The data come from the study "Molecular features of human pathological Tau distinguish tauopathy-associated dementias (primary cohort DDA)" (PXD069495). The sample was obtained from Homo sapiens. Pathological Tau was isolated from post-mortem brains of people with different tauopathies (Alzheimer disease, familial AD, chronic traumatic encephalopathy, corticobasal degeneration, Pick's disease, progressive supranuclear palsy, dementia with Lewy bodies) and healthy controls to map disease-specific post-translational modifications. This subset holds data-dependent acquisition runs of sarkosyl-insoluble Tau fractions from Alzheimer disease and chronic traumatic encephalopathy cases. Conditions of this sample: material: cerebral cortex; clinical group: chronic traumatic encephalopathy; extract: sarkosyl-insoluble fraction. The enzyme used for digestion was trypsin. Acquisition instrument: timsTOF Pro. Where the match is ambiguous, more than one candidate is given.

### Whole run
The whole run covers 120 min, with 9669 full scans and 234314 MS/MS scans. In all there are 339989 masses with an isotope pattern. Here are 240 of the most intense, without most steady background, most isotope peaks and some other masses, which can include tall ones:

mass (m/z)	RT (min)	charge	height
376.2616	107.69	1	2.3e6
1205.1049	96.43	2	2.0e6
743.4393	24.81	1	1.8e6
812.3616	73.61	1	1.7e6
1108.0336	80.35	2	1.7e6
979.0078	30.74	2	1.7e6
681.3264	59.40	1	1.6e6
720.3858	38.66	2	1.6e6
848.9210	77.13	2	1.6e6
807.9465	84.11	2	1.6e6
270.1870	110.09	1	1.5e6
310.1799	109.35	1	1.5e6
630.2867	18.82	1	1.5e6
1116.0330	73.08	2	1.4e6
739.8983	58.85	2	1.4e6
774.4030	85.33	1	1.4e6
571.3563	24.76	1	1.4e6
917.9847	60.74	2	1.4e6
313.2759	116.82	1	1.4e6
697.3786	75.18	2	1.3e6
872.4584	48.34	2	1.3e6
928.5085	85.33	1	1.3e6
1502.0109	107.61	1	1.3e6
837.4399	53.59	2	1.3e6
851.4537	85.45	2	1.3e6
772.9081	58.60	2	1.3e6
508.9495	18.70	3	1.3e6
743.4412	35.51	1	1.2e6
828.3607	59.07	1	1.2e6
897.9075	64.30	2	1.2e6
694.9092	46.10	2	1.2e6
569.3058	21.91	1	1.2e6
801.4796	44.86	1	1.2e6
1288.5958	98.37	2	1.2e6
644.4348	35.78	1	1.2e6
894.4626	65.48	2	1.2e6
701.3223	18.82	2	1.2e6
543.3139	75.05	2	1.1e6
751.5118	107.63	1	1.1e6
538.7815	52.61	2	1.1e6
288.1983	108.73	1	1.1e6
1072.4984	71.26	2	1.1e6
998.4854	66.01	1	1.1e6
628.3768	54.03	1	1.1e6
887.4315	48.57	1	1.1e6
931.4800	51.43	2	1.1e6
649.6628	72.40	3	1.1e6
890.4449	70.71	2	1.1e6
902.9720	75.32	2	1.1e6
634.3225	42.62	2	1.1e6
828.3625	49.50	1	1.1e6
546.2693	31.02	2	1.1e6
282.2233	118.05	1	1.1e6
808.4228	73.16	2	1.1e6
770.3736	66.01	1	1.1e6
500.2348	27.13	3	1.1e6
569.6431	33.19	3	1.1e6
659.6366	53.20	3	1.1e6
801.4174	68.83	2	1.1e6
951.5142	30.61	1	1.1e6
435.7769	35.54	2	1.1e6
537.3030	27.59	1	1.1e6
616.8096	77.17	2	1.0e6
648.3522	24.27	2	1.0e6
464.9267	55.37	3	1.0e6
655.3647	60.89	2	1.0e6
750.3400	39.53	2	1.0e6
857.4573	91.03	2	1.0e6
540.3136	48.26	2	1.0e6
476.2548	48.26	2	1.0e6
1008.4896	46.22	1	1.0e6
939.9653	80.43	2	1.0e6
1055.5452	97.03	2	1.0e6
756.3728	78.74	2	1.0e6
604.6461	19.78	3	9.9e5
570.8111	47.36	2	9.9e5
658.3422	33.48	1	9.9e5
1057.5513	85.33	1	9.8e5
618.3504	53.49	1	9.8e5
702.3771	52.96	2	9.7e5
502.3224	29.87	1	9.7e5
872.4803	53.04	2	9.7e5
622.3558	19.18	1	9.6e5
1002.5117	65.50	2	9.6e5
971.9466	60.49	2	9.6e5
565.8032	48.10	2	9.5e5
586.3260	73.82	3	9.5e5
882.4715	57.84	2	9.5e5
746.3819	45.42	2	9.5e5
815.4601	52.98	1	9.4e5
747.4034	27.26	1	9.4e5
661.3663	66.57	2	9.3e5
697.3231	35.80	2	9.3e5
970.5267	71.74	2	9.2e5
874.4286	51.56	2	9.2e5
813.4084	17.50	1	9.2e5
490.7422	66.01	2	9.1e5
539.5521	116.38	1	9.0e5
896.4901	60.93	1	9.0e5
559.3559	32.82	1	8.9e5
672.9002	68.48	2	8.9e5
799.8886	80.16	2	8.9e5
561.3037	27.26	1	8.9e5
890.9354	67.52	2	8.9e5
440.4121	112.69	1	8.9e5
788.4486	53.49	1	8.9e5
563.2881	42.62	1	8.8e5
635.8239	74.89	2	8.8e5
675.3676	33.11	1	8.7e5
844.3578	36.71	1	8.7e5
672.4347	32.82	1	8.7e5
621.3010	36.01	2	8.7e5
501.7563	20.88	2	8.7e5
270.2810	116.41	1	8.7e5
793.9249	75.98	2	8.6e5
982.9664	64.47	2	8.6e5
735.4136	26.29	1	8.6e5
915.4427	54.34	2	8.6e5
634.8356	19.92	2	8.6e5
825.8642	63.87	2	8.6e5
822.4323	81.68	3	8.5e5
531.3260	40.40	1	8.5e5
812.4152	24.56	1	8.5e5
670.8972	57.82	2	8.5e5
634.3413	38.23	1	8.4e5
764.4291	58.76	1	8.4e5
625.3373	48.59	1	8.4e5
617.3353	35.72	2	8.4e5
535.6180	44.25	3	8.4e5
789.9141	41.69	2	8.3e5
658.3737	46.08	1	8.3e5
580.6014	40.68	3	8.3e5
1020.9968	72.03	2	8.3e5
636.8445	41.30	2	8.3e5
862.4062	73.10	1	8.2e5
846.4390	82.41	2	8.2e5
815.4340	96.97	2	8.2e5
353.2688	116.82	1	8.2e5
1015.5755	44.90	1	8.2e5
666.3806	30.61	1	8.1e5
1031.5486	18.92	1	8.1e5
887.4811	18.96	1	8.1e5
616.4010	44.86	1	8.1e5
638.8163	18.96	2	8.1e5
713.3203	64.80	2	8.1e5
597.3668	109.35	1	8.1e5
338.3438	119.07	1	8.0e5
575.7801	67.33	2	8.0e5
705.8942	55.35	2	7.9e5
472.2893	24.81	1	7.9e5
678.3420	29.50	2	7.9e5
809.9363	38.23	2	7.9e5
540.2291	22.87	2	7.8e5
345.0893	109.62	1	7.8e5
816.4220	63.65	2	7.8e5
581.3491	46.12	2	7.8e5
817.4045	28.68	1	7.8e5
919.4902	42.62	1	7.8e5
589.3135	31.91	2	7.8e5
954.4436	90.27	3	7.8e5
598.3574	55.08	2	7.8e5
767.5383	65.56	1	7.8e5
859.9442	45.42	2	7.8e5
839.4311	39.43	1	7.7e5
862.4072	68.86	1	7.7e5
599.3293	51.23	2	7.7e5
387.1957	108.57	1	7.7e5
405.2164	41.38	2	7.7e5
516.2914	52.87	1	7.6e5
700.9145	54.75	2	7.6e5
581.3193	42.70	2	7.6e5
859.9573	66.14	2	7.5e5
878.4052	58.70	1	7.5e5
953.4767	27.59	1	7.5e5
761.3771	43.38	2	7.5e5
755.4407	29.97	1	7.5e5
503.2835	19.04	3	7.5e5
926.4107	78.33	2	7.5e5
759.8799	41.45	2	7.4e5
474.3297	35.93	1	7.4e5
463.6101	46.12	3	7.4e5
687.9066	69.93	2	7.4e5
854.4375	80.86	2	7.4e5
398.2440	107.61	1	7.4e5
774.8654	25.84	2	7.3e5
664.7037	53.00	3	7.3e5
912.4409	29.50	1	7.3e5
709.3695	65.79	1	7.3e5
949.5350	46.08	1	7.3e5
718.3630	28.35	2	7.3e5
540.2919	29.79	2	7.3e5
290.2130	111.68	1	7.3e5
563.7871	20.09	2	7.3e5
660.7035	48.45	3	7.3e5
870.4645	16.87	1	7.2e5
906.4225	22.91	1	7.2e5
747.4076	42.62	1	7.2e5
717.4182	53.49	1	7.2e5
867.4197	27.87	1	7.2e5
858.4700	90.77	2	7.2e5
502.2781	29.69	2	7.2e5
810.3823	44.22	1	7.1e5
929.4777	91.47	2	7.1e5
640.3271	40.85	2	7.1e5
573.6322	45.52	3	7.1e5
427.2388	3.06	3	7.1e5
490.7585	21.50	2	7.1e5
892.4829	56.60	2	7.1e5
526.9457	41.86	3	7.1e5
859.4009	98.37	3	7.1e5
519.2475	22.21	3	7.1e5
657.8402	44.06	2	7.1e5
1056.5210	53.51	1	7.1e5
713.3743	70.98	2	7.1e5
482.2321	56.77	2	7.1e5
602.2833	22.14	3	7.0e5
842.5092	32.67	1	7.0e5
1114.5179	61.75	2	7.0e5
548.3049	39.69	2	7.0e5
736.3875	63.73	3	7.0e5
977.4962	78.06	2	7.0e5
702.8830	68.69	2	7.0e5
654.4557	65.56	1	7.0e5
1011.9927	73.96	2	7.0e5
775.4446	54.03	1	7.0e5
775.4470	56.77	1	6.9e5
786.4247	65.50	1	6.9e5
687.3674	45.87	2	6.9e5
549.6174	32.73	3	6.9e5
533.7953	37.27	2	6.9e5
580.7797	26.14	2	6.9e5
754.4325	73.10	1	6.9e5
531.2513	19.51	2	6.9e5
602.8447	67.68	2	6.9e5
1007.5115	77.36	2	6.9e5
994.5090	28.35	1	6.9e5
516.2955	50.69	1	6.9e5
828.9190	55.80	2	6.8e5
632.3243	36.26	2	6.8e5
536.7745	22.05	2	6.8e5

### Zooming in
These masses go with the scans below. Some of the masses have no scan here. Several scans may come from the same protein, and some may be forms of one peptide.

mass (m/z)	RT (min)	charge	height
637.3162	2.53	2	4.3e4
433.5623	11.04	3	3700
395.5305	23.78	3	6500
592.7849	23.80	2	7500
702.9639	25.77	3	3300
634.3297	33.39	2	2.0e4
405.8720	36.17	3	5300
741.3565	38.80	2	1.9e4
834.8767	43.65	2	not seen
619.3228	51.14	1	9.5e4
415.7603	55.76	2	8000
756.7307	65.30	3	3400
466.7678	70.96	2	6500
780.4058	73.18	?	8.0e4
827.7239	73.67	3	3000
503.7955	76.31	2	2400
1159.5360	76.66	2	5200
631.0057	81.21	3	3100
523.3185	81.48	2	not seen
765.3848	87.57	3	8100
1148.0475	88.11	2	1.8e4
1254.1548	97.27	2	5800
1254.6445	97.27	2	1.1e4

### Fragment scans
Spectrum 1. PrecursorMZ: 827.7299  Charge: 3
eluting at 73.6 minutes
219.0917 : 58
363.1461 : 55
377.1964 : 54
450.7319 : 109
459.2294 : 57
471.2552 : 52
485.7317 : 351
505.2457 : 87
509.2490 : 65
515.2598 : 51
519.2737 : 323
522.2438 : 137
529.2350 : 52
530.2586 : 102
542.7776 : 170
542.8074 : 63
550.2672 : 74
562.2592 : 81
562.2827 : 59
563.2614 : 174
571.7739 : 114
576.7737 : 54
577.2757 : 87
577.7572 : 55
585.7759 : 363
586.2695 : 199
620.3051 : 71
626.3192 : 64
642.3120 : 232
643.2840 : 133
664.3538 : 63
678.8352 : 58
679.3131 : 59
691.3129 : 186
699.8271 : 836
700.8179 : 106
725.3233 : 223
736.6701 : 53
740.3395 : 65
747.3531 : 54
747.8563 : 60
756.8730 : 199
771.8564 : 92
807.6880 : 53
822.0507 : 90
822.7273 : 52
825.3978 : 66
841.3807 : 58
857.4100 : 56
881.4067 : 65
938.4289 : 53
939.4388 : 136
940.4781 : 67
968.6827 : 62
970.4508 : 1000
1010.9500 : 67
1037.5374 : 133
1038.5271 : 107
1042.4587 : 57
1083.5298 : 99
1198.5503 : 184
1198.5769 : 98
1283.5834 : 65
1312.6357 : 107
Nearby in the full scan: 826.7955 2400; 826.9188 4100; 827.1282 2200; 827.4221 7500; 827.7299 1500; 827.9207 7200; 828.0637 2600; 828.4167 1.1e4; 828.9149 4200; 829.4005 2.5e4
Fragment annotation:
ion	m/z
y8	970.45
b12++	699.83
b10++	585.78
y8++	485.73
b11++	642.31
b12-NH3++	691.31
y10	1198.55
y9	1083.53
p-NH3+++	822.05
b13-NH3++	747.86
b9	1042.46
b10-H2O++	576.77
b13-H2O++	747.35
Top hit: LPSAHTC[Propionamide]FNQLDLPAYESFEK (strong, 90%)
From: E3 ubiquitin-protein ligase HUWE1 (HUWE1, Q7Z6Z7)
Further peaks fit a co-eluting peptide: LDMVPHLETDMMQGGVYGSGGER (3+, m/z 827.04): b4 459.23, y6 562.26, y7 725.32, y9 881.41, y10 938.43

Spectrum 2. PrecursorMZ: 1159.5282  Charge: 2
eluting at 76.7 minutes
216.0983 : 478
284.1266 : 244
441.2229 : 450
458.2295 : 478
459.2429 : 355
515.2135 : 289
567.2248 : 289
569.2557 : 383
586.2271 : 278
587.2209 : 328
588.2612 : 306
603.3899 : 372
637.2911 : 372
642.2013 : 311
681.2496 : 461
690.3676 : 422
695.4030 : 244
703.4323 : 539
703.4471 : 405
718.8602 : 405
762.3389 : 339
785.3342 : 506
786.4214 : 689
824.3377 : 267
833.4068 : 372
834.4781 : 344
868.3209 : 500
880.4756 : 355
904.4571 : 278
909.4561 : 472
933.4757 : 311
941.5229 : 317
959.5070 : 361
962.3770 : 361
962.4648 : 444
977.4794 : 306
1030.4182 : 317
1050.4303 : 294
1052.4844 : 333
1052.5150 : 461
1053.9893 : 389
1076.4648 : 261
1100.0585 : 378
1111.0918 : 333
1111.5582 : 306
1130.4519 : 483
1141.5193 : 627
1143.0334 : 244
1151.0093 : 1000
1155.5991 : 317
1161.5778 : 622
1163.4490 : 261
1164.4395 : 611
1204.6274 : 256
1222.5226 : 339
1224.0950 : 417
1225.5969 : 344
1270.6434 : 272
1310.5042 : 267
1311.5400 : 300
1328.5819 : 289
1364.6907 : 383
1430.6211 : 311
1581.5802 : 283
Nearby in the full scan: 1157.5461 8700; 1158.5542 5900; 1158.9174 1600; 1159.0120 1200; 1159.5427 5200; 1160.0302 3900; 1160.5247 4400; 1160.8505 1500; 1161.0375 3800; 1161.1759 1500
Fragment annotation:
ion	m/z
p-NH3++	1151.01
y6	703.43
b7-H2O	785.33
b2	216.10
b4	458.23
b5-H2O	569.26
y7	834.48
b9-H2O	1030.42
y10	1155.60
y11	1270.64
b11	1310.50
b10	1163.45
Top hit: SQIEETDNMDFSSMTLTQIK (strong, 90%)
From: Huntingtin-interacting protein 1 (HIP1, O00291)

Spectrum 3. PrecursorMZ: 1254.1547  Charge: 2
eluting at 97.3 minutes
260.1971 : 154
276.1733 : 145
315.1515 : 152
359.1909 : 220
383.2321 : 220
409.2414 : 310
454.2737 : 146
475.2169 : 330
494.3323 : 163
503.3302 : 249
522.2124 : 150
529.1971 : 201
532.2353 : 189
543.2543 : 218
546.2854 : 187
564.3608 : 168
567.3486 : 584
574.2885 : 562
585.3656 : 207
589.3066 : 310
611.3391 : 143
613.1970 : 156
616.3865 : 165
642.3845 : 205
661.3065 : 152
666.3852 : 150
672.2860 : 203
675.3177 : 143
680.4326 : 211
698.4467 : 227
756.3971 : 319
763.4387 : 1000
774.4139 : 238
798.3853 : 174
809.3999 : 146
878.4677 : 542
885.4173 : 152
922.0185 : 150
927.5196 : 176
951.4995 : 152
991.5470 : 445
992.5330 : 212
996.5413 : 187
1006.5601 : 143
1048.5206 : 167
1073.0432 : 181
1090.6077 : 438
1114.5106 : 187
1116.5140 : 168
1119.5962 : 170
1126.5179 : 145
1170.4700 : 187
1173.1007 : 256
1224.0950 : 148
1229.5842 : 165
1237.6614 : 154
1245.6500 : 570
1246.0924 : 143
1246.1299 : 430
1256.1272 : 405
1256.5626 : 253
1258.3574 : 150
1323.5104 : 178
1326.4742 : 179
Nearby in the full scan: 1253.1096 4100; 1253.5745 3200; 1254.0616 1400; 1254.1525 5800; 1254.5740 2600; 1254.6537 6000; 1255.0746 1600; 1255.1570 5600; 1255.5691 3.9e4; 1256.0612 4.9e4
Fragment annotation:
ion	m/z
y7	763.44
b6-H2O	567.35
p-NH3++	1245.65
y8	878.47
y9	991.55
y10	1090.61
b7	698.45
b7-H2O	680.43
b6	585.37
b9	927.52
y2	260.20
y6	666.39
b5-H2O	454.27
Top hit: AVTLSILNDNDNFVLDPYSGVIK (strong, 90%)
From: Protocadherin-9 (PCDH9, Q9HC56)

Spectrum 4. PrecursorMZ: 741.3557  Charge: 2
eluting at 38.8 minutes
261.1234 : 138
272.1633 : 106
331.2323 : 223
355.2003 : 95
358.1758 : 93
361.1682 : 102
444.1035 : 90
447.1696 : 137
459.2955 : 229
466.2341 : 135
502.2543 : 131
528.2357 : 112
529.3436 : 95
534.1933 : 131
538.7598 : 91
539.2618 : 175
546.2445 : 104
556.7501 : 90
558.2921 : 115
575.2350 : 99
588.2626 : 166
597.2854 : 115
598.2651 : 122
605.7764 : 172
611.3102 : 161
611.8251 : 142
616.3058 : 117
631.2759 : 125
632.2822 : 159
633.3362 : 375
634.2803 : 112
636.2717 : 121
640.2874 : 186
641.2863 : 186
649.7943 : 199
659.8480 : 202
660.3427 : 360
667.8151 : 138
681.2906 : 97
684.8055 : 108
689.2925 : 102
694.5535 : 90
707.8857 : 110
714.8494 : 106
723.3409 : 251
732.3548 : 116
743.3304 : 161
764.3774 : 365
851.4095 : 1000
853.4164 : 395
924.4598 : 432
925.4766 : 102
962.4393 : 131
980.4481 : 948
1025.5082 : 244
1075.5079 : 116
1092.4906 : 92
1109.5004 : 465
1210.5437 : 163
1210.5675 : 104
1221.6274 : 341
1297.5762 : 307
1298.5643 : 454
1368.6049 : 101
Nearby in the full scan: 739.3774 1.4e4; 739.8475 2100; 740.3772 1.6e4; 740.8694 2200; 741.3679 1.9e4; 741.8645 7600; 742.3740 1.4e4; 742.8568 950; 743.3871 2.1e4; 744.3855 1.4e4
Fragment annotation:
ion	m/z
y7	851.41
y8	980.45
y9	1109.50
y5	633.34
y6	764.38
y11	1297.58
y4	459.30
y3	331.23
y11-H2O++	640.29
y10++	605.78
y10	1210.54
internal-STEE	447.17
b5	502.25
y8-H2O	962.44
y5-NH3	616.31
p-H2O++	732.35
y12++	684.81
b3	272.16
y9-H2O++	546.24
y12	1368.60
b4-H2O	355.20
y9-NH3	1092.49
Top hit: LASTEESMC[Propionamide]QLAK (very strong, 99%)
From: Huntingtin-interacting protein 1 (HIP1, O00291)

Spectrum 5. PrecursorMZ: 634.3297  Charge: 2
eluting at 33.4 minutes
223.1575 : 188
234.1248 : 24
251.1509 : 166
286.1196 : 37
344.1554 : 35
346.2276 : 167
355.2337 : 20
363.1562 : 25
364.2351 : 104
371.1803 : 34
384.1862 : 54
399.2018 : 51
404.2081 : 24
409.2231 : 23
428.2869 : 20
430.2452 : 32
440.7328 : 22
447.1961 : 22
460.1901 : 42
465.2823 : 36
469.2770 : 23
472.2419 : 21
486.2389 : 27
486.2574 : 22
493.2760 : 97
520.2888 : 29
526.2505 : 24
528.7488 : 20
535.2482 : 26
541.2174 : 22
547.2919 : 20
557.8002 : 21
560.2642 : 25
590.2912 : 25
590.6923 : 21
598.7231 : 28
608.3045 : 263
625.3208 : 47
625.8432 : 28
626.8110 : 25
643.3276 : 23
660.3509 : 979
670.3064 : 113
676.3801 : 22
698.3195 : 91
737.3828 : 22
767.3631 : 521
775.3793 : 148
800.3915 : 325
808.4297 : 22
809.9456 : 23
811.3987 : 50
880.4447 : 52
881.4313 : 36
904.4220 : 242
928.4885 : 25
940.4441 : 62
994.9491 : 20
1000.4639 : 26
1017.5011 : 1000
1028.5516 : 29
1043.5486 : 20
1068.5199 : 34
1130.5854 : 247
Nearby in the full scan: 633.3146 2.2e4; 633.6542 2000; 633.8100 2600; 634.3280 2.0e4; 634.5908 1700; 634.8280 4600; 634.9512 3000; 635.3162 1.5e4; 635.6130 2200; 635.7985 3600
Fragment annotation:
ion	m/z
y8	1017.50
y5	660.35
b5	608.30
y9	1130.59
y7	904.42
a2	223.16
b3-H2O	346.23
b2	251.15
y6	775.38
b3	364.24
b4	493.28
p-H2O++	625.32
a4	465.28
internal-PC[Propionamide]TL	486.24
b5-H2O	590.29
y5-NH3	643.33
Top hit: HIIEDPC[Propionamide]TLR (very strong, 99%)
From: E3 ubiquitin-protein ligase HUWE1 (HUWE1, Q7Z6Z7)

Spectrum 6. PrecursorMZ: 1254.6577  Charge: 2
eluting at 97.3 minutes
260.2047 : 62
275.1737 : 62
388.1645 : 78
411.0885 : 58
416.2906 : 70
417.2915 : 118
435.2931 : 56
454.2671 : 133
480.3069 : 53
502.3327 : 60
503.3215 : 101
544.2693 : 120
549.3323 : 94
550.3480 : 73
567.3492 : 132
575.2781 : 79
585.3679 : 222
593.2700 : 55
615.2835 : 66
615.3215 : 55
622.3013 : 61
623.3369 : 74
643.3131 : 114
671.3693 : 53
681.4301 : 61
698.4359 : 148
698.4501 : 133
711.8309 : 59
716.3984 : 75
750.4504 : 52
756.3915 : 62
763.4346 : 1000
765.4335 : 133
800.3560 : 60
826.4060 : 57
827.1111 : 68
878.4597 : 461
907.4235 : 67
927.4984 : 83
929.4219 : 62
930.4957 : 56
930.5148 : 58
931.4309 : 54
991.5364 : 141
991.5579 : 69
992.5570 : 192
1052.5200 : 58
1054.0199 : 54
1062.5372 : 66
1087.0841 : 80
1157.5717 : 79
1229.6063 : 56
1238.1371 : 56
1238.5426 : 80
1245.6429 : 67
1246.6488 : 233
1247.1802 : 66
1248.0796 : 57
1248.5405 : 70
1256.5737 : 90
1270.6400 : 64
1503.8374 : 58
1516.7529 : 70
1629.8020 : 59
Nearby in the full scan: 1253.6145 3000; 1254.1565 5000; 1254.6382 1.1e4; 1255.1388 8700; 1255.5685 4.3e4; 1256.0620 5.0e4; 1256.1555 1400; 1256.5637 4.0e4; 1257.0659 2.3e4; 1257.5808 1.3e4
Fragment annotation:
ion	m/z
y7	763.43
y8	878.46
b6	585.37
y9	991.54
b5-H2O	454.27
b7	698.45
b6-H2O	567.35
y5	503.32
b9	927.50
y4	416.29
b14	1516.75
p-NH3++	1245.64
b12	1270.64
Top hit: AVTLSILNDNDNFVLDPYSGVIK with an M+1 precursor (very weak, 35%); AVTLSILNDN[Deamidated]DNFVLDPYSGVIK (very weak, 25%); AVTLSILN[Deamidated]DNDNFVLDPYSGVIK (very weak, 25%)
From: Protocadherin-9 (PCDH9, Q9HC56)

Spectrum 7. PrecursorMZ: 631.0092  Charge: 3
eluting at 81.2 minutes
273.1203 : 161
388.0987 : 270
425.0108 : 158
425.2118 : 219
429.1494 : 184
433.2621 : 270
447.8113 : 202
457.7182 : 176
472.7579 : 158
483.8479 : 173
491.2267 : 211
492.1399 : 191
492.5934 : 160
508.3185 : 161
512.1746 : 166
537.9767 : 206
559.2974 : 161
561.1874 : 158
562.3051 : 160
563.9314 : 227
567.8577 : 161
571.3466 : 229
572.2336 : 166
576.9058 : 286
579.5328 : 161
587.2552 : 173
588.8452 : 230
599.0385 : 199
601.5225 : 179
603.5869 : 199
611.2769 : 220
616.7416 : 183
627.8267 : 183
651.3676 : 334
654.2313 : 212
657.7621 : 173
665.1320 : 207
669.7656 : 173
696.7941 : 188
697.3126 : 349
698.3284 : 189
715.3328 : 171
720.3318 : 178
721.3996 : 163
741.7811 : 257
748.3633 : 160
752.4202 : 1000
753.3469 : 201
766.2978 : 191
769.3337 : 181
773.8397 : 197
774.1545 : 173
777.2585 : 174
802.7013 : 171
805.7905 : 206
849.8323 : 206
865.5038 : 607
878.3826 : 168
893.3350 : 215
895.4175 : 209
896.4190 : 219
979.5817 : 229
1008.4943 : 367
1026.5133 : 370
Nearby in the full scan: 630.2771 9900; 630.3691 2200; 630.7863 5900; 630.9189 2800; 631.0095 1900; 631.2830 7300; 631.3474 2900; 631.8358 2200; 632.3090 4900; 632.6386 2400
Fragment annotation:
ion	m/z
y6	752.42
y7	865.50
b9	1026.51
b9-H2O	1008.49
b6-H2O	697.31
y5	651.37
y7++	433.26
y10++	588.85
b8-H2O isotope	896.42
b8-H2O	895.42
b6	715.33
Top hit: EDNEKVPTLLTDYILK (strong, 90%)
From: Fasciculation and elongation protein zeta-1 (FEZ1, Q99689)

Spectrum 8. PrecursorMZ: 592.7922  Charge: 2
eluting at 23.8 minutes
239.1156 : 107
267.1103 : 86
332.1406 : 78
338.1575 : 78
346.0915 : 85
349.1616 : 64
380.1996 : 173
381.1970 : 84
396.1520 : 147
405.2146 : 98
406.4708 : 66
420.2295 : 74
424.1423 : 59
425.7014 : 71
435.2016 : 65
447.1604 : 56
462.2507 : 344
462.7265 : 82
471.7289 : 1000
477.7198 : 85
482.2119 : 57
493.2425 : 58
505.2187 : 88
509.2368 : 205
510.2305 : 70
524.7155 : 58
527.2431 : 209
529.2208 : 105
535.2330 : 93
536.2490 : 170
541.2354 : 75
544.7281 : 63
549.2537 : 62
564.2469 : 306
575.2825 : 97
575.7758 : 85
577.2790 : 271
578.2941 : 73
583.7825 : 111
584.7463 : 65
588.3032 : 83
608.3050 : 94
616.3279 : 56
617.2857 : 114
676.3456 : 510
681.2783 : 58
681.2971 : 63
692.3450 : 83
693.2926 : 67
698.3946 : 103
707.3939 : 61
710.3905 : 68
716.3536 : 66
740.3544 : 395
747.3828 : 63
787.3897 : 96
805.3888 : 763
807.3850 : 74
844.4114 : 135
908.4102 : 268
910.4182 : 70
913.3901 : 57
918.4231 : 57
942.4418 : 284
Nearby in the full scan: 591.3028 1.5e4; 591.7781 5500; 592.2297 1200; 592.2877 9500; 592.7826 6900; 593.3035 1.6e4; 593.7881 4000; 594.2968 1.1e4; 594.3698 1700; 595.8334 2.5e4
Fragment annotation:
ion	m/z
y7++	471.73
y6	805.39
y5	676.35
y3	462.25
y7	942.44
y4	577.28
y8-H2O++	527.24
b4	509.24
y8++	536.25
internal-EHE	396.15
p-H2O++	583.78
internal-EH-CO	239.12
b5	608.31
internal-EH	267.11
y7-H2O++	462.73
y2-NH3	332.14
Top hit: LEHEVDLC[Propionamide]R (very strong, 99%)
From: E3 ubiquitin-protein ligase HUWE1 (HUWE1, Q7Z6Z7)

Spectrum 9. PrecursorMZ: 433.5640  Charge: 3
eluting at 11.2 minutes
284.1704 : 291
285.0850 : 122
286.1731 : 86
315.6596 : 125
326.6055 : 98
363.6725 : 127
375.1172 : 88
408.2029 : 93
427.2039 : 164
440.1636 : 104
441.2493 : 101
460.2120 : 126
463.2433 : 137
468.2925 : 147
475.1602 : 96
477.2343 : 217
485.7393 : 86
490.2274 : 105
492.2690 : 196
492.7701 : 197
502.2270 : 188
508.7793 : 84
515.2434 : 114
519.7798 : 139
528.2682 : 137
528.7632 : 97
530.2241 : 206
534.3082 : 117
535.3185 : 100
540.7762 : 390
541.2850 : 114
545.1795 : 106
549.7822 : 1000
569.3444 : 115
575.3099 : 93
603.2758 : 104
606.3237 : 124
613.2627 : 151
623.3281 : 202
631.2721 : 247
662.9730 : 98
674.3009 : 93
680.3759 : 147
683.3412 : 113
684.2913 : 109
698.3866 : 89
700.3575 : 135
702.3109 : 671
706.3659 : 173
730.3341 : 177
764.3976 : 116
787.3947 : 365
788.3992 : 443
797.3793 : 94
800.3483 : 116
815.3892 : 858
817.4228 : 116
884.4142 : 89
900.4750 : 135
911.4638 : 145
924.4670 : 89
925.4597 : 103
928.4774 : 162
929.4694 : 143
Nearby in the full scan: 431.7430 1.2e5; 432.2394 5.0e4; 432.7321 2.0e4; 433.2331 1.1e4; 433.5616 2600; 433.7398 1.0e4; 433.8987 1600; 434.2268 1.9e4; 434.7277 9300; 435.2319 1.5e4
Fragment annotation:
ion	m/z
y9++	549.78
y9-H2O++	540.78
y2	284.17
internal-DREE	530.22
y8++ isotope	492.77
y8++	492.27
b6	730.33
y4	468.29
y6-H2O	680.38
y10++	606.32
y5	569.34
y6	698.39
b8-H2O	884.41
Top hit: SLDREETAIHK (very strong, 99%)
From: Protocadherin-9 (PCDH9, Q9HC56)

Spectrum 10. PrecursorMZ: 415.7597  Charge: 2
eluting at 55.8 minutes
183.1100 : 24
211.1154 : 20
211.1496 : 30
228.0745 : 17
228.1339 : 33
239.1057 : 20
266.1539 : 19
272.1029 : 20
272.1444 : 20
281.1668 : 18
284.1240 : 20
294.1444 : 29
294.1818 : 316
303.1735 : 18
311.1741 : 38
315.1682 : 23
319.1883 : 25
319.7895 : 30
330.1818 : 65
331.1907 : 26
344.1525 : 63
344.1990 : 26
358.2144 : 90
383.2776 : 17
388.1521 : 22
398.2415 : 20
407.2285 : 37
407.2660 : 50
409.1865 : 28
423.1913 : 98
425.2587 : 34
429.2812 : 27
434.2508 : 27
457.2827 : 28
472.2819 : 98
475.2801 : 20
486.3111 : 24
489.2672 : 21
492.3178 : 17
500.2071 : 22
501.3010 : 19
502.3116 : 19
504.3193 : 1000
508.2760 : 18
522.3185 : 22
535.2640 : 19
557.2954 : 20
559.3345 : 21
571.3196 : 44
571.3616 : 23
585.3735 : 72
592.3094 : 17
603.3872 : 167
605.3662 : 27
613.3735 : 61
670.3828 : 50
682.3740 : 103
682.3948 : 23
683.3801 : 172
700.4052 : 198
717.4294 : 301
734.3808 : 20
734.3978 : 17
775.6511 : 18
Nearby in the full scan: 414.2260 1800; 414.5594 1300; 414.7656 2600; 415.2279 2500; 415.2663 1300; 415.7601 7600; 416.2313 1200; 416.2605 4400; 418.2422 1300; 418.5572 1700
Fragment annotation:
ion	m/z
y4	504.32
y2	294.18
y6	717.43
y6-NH3	700.41
y5	603.39
internal-PIF	358.21
y3	407.27
internal-NVP	311.17
b4-NH3	407.23
b2	228.13
internal-VPIF	457.28
y4-H2O	486.31
Top hit: INVPIFK (very strong, 99%)
From: Glutamate--cysteine ligase catalytic subunit (GCLC, P48506)

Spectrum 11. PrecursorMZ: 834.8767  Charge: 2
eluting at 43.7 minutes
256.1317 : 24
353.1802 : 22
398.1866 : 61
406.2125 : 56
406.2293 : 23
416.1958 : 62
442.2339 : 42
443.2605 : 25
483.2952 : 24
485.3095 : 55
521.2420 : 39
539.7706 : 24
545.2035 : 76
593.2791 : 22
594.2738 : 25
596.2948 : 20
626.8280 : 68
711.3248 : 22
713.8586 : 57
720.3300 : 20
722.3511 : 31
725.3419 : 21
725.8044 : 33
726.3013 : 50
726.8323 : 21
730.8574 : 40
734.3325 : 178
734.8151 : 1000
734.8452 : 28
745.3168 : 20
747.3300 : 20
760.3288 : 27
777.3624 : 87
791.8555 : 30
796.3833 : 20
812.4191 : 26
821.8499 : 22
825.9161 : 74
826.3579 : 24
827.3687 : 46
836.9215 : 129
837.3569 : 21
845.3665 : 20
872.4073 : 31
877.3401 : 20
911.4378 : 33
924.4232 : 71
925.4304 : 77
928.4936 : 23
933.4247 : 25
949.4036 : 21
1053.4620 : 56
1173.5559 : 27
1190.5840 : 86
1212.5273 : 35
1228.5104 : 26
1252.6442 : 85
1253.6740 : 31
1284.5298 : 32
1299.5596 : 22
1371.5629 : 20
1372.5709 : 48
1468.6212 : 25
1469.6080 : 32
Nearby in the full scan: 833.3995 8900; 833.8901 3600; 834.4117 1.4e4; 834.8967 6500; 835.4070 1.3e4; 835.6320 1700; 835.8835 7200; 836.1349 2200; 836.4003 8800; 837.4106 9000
Fragment annotation:
ion	m/z
y13++	734.82
y7	777.36
y8 isotope	925.43
internal-PSGC[Propionamide]E	545.20
y8	924.42
y9	1053.46
y3	406.21
y13-NH3++	726.30
b5	442.23
y4	521.24
y13-H2O++	725.80
y11	1284.53
y7-NH3	760.33
y13	1468.62
p-NH3++	826.36
b9	949.40
b7	745.32
y6	720.33
y12	1371.56
Top hit: SLPSGC[Propionamide]EFGQADMQK (very strong, 99%)
From: E3 ubiquitin-protein ligase HUWE1 (HUWE1, Q7Z6Z7)

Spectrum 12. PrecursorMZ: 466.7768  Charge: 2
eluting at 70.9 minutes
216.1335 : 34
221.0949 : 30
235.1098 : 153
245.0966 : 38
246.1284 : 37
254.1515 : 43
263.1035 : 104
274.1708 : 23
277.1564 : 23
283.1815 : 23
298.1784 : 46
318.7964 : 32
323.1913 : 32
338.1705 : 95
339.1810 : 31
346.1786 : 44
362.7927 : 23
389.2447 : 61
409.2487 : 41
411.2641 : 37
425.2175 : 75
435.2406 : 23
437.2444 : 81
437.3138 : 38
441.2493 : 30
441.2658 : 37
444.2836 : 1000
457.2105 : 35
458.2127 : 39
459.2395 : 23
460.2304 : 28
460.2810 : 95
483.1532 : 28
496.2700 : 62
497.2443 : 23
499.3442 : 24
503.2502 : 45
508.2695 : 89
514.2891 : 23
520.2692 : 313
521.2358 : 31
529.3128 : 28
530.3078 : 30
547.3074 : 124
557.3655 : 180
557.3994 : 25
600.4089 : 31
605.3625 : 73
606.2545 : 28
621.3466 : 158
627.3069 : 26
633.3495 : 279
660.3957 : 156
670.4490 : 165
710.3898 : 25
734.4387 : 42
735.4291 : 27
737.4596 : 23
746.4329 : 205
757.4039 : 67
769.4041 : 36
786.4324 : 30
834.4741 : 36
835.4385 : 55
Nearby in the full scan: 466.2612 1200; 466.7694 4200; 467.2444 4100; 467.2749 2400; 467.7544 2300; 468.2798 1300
Fragment annotation:
ion	m/z
y4	444.28
y5	557.37
y6	670.45
a2	235.11
b2	263.10
internal-PLS	298.18
internal-LIPL	437.31
b2-H2O	245.10
y2-H2O	216.13
b7	786.43
Top hit: DFLIPLSK (strong, 95%)
From: Glutamate--cysteine ligase catalytic subunit (GCLC, P48506)

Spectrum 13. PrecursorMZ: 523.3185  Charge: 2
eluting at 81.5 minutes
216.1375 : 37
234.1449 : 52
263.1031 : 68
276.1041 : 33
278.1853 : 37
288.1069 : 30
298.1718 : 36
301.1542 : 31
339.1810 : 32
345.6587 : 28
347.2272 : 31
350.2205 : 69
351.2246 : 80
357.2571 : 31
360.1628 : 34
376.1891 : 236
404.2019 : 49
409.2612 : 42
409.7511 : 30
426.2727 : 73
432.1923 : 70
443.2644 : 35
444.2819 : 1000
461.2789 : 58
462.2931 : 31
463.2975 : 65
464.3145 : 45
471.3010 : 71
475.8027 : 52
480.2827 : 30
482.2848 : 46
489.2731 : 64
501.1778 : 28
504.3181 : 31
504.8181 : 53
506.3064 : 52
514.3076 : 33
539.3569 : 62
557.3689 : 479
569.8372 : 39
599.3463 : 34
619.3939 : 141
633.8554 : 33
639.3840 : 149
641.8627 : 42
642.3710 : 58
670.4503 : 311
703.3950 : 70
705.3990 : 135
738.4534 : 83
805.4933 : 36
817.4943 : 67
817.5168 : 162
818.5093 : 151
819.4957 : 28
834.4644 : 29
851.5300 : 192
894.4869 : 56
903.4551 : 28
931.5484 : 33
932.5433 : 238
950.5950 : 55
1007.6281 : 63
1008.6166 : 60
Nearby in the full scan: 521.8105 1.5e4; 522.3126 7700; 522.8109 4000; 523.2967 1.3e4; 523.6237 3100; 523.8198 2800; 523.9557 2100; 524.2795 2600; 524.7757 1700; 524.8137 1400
Compared with scan 12, this peptide measures about 113.08 Da heavier. The peaks in common include scan 12's y4, y5 and y6. Moved by the same mass: that scan's b2 to 376.19 (b3 here).
Fragment annotation:
ion	m/z
y4	444.28
y5	557.37
y6	670.45
y8	932.54
b3	376.19
y7	817.52
y4-H2O	426.27
internal-DF	263.10
b4	489.27
y5-H2O	539.36
a4	461.28
y2	234.14
y7++	409.26
y2-H2O	216.14
p-H2O++	514.31
y3	347.23
Top hit: LDFLIPLSK (very strong, 99%)
From: Glutamate--cysteine ligase catalytic subunit (GCLC, P48506)

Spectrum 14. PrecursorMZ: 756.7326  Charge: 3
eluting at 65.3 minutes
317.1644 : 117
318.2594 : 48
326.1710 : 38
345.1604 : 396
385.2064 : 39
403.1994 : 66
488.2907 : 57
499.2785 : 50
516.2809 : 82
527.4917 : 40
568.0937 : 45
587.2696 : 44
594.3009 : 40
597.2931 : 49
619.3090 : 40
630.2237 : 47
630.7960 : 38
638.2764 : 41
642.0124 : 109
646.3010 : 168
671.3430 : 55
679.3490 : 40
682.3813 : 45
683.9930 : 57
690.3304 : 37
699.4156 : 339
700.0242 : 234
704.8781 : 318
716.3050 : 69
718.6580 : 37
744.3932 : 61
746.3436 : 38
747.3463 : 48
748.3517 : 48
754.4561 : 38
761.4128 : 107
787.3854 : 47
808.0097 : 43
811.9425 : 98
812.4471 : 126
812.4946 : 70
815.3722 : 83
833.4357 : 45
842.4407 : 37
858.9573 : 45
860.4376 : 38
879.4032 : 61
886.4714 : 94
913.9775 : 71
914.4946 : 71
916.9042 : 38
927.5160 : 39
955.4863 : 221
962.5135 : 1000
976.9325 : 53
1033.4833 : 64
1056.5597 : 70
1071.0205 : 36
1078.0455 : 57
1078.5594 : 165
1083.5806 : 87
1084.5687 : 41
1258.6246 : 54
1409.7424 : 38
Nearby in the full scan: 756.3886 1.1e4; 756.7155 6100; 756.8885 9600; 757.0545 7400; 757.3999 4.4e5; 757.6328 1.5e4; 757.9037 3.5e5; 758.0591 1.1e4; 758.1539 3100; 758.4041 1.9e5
Fragment annotation:
ion	m/z
y19++	962.51
b3	345.16
y14++	704.88
y20+++	700.02
y10	955.49
b6	646.30
y16++ isotope	812.45
a3	317.16
y19+++	642.01
y15++	761.41
y16++	811.94
y11	1083.58
internal-PGFTL	516.28
y18++	913.98
internal-PGFT	403.20
y8	744.39
y21++	1078.05
b7	747.35
internal-PEV	326.17
b8	860.44
Top hit: LGC[Propionamide]PGFTLPEVKPNPVEGGASK (strong, 90%)
From: Glutamate--cysteine ligase catalytic subunit (GCLC, P48506)

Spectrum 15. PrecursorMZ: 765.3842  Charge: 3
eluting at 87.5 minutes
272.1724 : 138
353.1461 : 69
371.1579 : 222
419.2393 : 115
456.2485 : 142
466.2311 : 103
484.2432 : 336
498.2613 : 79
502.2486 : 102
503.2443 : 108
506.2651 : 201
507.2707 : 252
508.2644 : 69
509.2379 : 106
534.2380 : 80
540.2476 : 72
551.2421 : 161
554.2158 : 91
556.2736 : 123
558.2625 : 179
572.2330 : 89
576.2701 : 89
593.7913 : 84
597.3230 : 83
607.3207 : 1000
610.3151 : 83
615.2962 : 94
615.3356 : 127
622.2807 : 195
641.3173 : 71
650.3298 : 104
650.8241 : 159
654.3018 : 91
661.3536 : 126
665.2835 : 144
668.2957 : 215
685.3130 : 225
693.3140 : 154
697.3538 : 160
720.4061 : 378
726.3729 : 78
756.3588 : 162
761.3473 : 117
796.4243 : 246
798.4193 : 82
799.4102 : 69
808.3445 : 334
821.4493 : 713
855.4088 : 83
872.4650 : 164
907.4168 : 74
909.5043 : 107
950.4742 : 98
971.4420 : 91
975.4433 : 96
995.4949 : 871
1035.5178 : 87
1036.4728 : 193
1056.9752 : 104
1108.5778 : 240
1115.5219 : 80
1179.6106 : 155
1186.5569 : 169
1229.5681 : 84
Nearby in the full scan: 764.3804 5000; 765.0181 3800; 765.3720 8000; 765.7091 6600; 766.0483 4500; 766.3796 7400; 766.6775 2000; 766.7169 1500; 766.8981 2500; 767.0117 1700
Fragment annotation:
ion	m/z
y5	607.32
y8	995.49
y7	821.45
y6	720.41
b5-H2O	484.24
y9	1108.58
b4-H2O	371.16
y4	506.27
b11	1186.56
y10	1179.61
y2	272.17
b6	615.34
y3	419.24
b5	502.25
b6-H2O	597.32
b8-H2O	855.41
b10	1115.52
y8++	498.26
b7-H2O	726.37
Top hit: EATSILEENQALC[Propionamide]TITSFPR (very strong, 99%)
From: Glutamate--cysteine ligase catalytic subunit (GCLC, P48506)

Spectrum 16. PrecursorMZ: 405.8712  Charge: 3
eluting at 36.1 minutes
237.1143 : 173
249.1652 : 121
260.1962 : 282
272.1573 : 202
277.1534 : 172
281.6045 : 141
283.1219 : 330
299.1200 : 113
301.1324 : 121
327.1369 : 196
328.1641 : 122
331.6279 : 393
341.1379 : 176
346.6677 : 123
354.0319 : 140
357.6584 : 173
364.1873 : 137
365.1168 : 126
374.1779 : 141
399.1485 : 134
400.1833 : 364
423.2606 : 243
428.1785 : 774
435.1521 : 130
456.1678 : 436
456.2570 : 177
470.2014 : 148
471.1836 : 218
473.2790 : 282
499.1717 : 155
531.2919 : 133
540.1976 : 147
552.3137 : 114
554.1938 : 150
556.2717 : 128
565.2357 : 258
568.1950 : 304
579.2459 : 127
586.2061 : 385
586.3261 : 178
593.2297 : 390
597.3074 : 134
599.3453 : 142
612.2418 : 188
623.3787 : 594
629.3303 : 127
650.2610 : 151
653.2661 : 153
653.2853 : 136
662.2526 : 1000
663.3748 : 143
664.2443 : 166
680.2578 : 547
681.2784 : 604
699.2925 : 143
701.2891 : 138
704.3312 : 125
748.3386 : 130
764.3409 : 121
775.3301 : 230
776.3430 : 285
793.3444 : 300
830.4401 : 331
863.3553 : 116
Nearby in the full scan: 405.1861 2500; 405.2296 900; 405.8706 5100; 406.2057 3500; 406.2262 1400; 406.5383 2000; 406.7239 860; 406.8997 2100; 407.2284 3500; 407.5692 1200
Fragment annotation: no assignments
Top hit: unidentified

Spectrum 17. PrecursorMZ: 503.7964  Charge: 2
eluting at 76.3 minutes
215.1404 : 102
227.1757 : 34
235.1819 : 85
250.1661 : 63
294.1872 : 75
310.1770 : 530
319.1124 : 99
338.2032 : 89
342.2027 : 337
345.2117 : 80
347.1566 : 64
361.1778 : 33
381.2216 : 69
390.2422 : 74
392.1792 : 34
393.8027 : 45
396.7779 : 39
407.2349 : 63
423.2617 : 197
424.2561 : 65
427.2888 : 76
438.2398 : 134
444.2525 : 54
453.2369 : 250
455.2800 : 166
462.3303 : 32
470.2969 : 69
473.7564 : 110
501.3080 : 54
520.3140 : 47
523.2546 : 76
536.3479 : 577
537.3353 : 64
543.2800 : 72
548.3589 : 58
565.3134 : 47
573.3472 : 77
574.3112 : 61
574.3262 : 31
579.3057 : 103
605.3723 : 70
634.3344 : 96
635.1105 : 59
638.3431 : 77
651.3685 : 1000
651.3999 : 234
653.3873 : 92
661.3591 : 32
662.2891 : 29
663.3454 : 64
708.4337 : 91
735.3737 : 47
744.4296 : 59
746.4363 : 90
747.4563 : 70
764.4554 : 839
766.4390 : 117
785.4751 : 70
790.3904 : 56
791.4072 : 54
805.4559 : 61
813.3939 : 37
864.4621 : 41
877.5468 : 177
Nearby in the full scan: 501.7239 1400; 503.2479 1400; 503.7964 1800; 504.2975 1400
Fragment annotation:
ion	m/z
y5	651.37
y6	764.46
y4	536.35
y2	310.18
internal-LLD	342.20
b4-H2O	453.24
y3	423.26
y7	877.55
a2	215.14
y5-NH3	634.33
y6-H2O	746.44
b3-H2O	338.20
internal-LLY	390.24
internal-LL	227.18
Top hit: ELLDLLYK (very strong, 99%)
From: Adenosine deaminase (ADA, P00813)

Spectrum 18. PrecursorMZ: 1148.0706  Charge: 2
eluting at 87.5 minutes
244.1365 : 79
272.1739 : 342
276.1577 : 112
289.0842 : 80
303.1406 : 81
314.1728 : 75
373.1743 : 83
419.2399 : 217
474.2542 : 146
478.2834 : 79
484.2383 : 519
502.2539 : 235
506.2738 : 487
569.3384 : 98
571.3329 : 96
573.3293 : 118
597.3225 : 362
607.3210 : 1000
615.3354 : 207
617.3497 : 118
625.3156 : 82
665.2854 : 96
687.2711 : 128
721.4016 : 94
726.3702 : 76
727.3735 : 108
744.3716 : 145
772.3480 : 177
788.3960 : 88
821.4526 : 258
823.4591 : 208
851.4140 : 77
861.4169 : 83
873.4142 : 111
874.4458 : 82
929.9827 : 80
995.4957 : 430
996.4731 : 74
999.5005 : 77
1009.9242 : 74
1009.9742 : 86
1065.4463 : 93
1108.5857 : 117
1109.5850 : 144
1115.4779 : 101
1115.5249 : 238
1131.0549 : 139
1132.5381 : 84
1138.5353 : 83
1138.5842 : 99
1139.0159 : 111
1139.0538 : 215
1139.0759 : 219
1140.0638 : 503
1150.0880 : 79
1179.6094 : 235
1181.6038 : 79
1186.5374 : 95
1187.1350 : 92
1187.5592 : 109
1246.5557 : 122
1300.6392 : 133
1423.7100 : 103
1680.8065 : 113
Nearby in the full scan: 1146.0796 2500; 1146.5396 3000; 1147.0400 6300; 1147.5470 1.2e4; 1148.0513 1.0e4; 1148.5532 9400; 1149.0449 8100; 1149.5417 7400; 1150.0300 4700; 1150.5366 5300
Relative to scan 15, the neutral mass is about 1.00 Da heavier. Shared peaks include that scan's y2, y3, y4, y5, y7, y8, y9 and y10. Moved by the same mass: scan 15's b11 to 1187.56.
Fragment annotation:
ion	m/z
y5	607.32
b5-H2O	484.24
y4	506.27
y8	995.50
b6-H2O	597.32
y2	272.17
y7	821.45
b5	502.25
y10	1179.61
y3	419.24
p-H2O++	1139.05
b6	615.34
a5	474.25
b7	744.37
y9 isotope	1109.59
b12	1300.64
y9	1108.59
y14	1680.81
b8	873.41
b11	1187.56
b7-H2O	726.37
Top hit: EATSILEEN[Deamidated]QALC[Propionamide]TITSFPR (weak, 60%); EATSILEENQALC[Propionamide]TITSFPR with an M+1 precursor (very weak, 20%); EATSILEENQ[Deamidated]ALC[Propionamide]TITSFPR (very weak, 20%)
From: Glutamate--cysteine ligase catalytic subunit (GCLC, P48506)

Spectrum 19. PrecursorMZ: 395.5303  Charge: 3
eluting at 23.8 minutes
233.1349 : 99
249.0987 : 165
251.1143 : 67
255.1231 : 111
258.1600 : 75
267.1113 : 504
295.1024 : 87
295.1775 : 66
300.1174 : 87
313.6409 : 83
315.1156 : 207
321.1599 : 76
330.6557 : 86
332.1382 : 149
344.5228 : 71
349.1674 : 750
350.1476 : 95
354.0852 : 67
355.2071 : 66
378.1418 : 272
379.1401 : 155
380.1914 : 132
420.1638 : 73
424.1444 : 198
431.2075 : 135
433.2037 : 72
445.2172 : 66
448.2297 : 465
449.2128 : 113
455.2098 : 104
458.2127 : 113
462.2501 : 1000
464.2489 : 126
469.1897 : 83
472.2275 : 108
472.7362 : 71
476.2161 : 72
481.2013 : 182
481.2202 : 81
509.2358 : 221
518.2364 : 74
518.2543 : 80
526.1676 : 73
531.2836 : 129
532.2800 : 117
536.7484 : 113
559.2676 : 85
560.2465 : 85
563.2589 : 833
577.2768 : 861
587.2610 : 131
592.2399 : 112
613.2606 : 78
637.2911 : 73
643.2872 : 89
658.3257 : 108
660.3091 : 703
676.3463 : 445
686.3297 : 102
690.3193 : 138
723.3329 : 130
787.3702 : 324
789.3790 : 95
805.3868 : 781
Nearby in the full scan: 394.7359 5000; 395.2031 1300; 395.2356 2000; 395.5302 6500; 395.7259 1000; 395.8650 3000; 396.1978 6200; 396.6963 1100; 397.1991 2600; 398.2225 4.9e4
Same neutral mass as scan 8, at another charge and at about the same time. Recurring here: that scan's b4, y3, y4, y5 and y6.
Fragment annotation:
ion	m/z
y3	462.25
y4	577.28
y6	805.39
y2	349.17
internal-EH	267.11
y5	676.35
b4	509.24
internal-HEVD	481.20
internal-EH-H2O	249.10
y2-NH3	332.14
b3	380.19
b6	723.33
b4++	255.12
y4-H2O	559.27
y4-NH3	560.25
Top hit: LEHEVDLC[Propionamide]R (very strong, 99%)
From: E3 ubiquitin-protein ligase HUWE1 (HUWE1, Q7Z6Z7)

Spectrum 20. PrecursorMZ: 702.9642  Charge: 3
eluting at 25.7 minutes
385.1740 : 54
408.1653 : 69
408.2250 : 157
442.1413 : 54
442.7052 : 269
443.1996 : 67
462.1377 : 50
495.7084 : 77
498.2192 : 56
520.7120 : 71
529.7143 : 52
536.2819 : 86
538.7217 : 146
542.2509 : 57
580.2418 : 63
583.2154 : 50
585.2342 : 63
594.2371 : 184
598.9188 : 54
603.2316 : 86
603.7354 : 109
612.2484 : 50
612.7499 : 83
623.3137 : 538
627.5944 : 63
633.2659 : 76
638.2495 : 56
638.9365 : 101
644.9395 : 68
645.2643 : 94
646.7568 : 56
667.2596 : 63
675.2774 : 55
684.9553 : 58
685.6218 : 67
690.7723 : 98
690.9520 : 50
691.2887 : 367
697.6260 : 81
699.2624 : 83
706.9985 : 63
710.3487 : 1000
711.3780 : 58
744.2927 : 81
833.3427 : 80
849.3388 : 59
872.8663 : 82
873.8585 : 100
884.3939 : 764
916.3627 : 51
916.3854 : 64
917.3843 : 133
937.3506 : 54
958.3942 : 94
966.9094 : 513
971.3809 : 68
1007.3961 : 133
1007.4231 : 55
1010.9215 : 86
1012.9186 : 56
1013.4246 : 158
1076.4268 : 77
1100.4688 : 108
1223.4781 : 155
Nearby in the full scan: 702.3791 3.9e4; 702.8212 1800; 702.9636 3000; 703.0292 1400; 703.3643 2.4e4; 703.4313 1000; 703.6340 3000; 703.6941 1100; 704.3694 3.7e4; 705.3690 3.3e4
Fragment annotation:
ion	m/z
y7	710.35
y8	884.39
y6	623.31
y18++	966.91
y8++	442.71
y9	1013.42
y4	408.23
b12	1223.48
b11-H2O++	538.72
b10	1007.40
b12-H2O++ isotope	603.74
y10	1100.47
y18-NH3++	958.39
b12-H2O++	603.23
y5	536.28
b13++	699.26
y16++	872.87
b11-H2O	1076.43
y18+++	644.94
y17++	916.39
b8	849.34
y9-H2O++	498.22
b12++	612.25
Top hit: SSTSSDHFSASEC[Propionamide]SSQGGFK (very strong, 99%)
From: Protocadherin-9 (PCDH9, Q9HC56)

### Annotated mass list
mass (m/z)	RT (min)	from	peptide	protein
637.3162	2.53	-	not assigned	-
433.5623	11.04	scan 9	SLDREETAIHK	PCDH9
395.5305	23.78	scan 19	LEHEVDLC[Propionamide]R	HUWE1
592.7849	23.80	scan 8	LEHEVDLC[Propionamide]R	HUWE1
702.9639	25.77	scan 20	SSTSSDHFSASEC[Propionamide]SSQGGFK	PCDH9
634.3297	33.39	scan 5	HIIEDPC[Propionamide]TLR	HUWE1
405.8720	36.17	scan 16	not assigned	-
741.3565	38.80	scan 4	LASTEESMC[Propionamide]QLAK	HIP1
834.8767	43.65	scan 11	SLPSGC[Propionamide]EFGQADMQK	HUWE1
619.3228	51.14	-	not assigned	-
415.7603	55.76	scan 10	INVPIFK	GCLC
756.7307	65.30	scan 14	LGC[Propionamide]PGFTLPEVKPNPVEGGASK	GCLC
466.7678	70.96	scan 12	DFLIPLSK	GCLC
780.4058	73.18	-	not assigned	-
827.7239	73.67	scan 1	LPSAHTC[Propionamide]FNQLDLPAYESFEK	HUWE1
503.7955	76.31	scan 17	ELLDLLYK	ADA
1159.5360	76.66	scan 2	SQIEETDNMDFSSMTLTQIK	HIP1
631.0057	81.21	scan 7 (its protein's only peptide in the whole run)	EDNEKVPTLLTDYILK	FEZ1 (rests on one peptide)
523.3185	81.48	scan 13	LDFLIPLSK	GCLC
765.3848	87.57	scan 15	EATSILEENQALC[Propionamide]TITSFPR	GCLC
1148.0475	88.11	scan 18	EATSILEEN[Deamidated]QALC[Propionamide]TITSFPR (modification uncertain)	GCLC
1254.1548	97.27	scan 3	AVTLSILNDNDNFVLDPYSGVIK	PCDH9
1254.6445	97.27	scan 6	AVTLSILNDNDNFVLDPYSGVIK with an M+1 precursor (modification uncertain)	PCDH9

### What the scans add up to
- Scans 1, 5, 8, 11 and 19: 4 peptides of E3 ubiquitin-protein ligase HUWE1 (HUWE1, Q7Z6Z7). These scans cover residues 460-468, 959-973, 1826-1835 and 4335-4355 of its 4374 residues.
- Scans 2 and 4: 2 peptides of Huntingtin-interacting protein 1 (HIP1, O00291). These scans cover residues 605-617 and 958-977 of its 1037 residues.
- Scans 3, 6, 9 and 20: 3 peptides of Protocadherin-9 (PCDH9, Q9HC56). These scans cover residues 317-327, 606-628 and 984-1003 of its 1237 residues.
- Scans 10, 12, 13, 14, 15 and 18: 5 peptides of Glutamate--cysteine ligase catalytic subunit (GCLC, P48506). These scans cover residues 130-171, 203-209 and 457-465 of its 637 residues.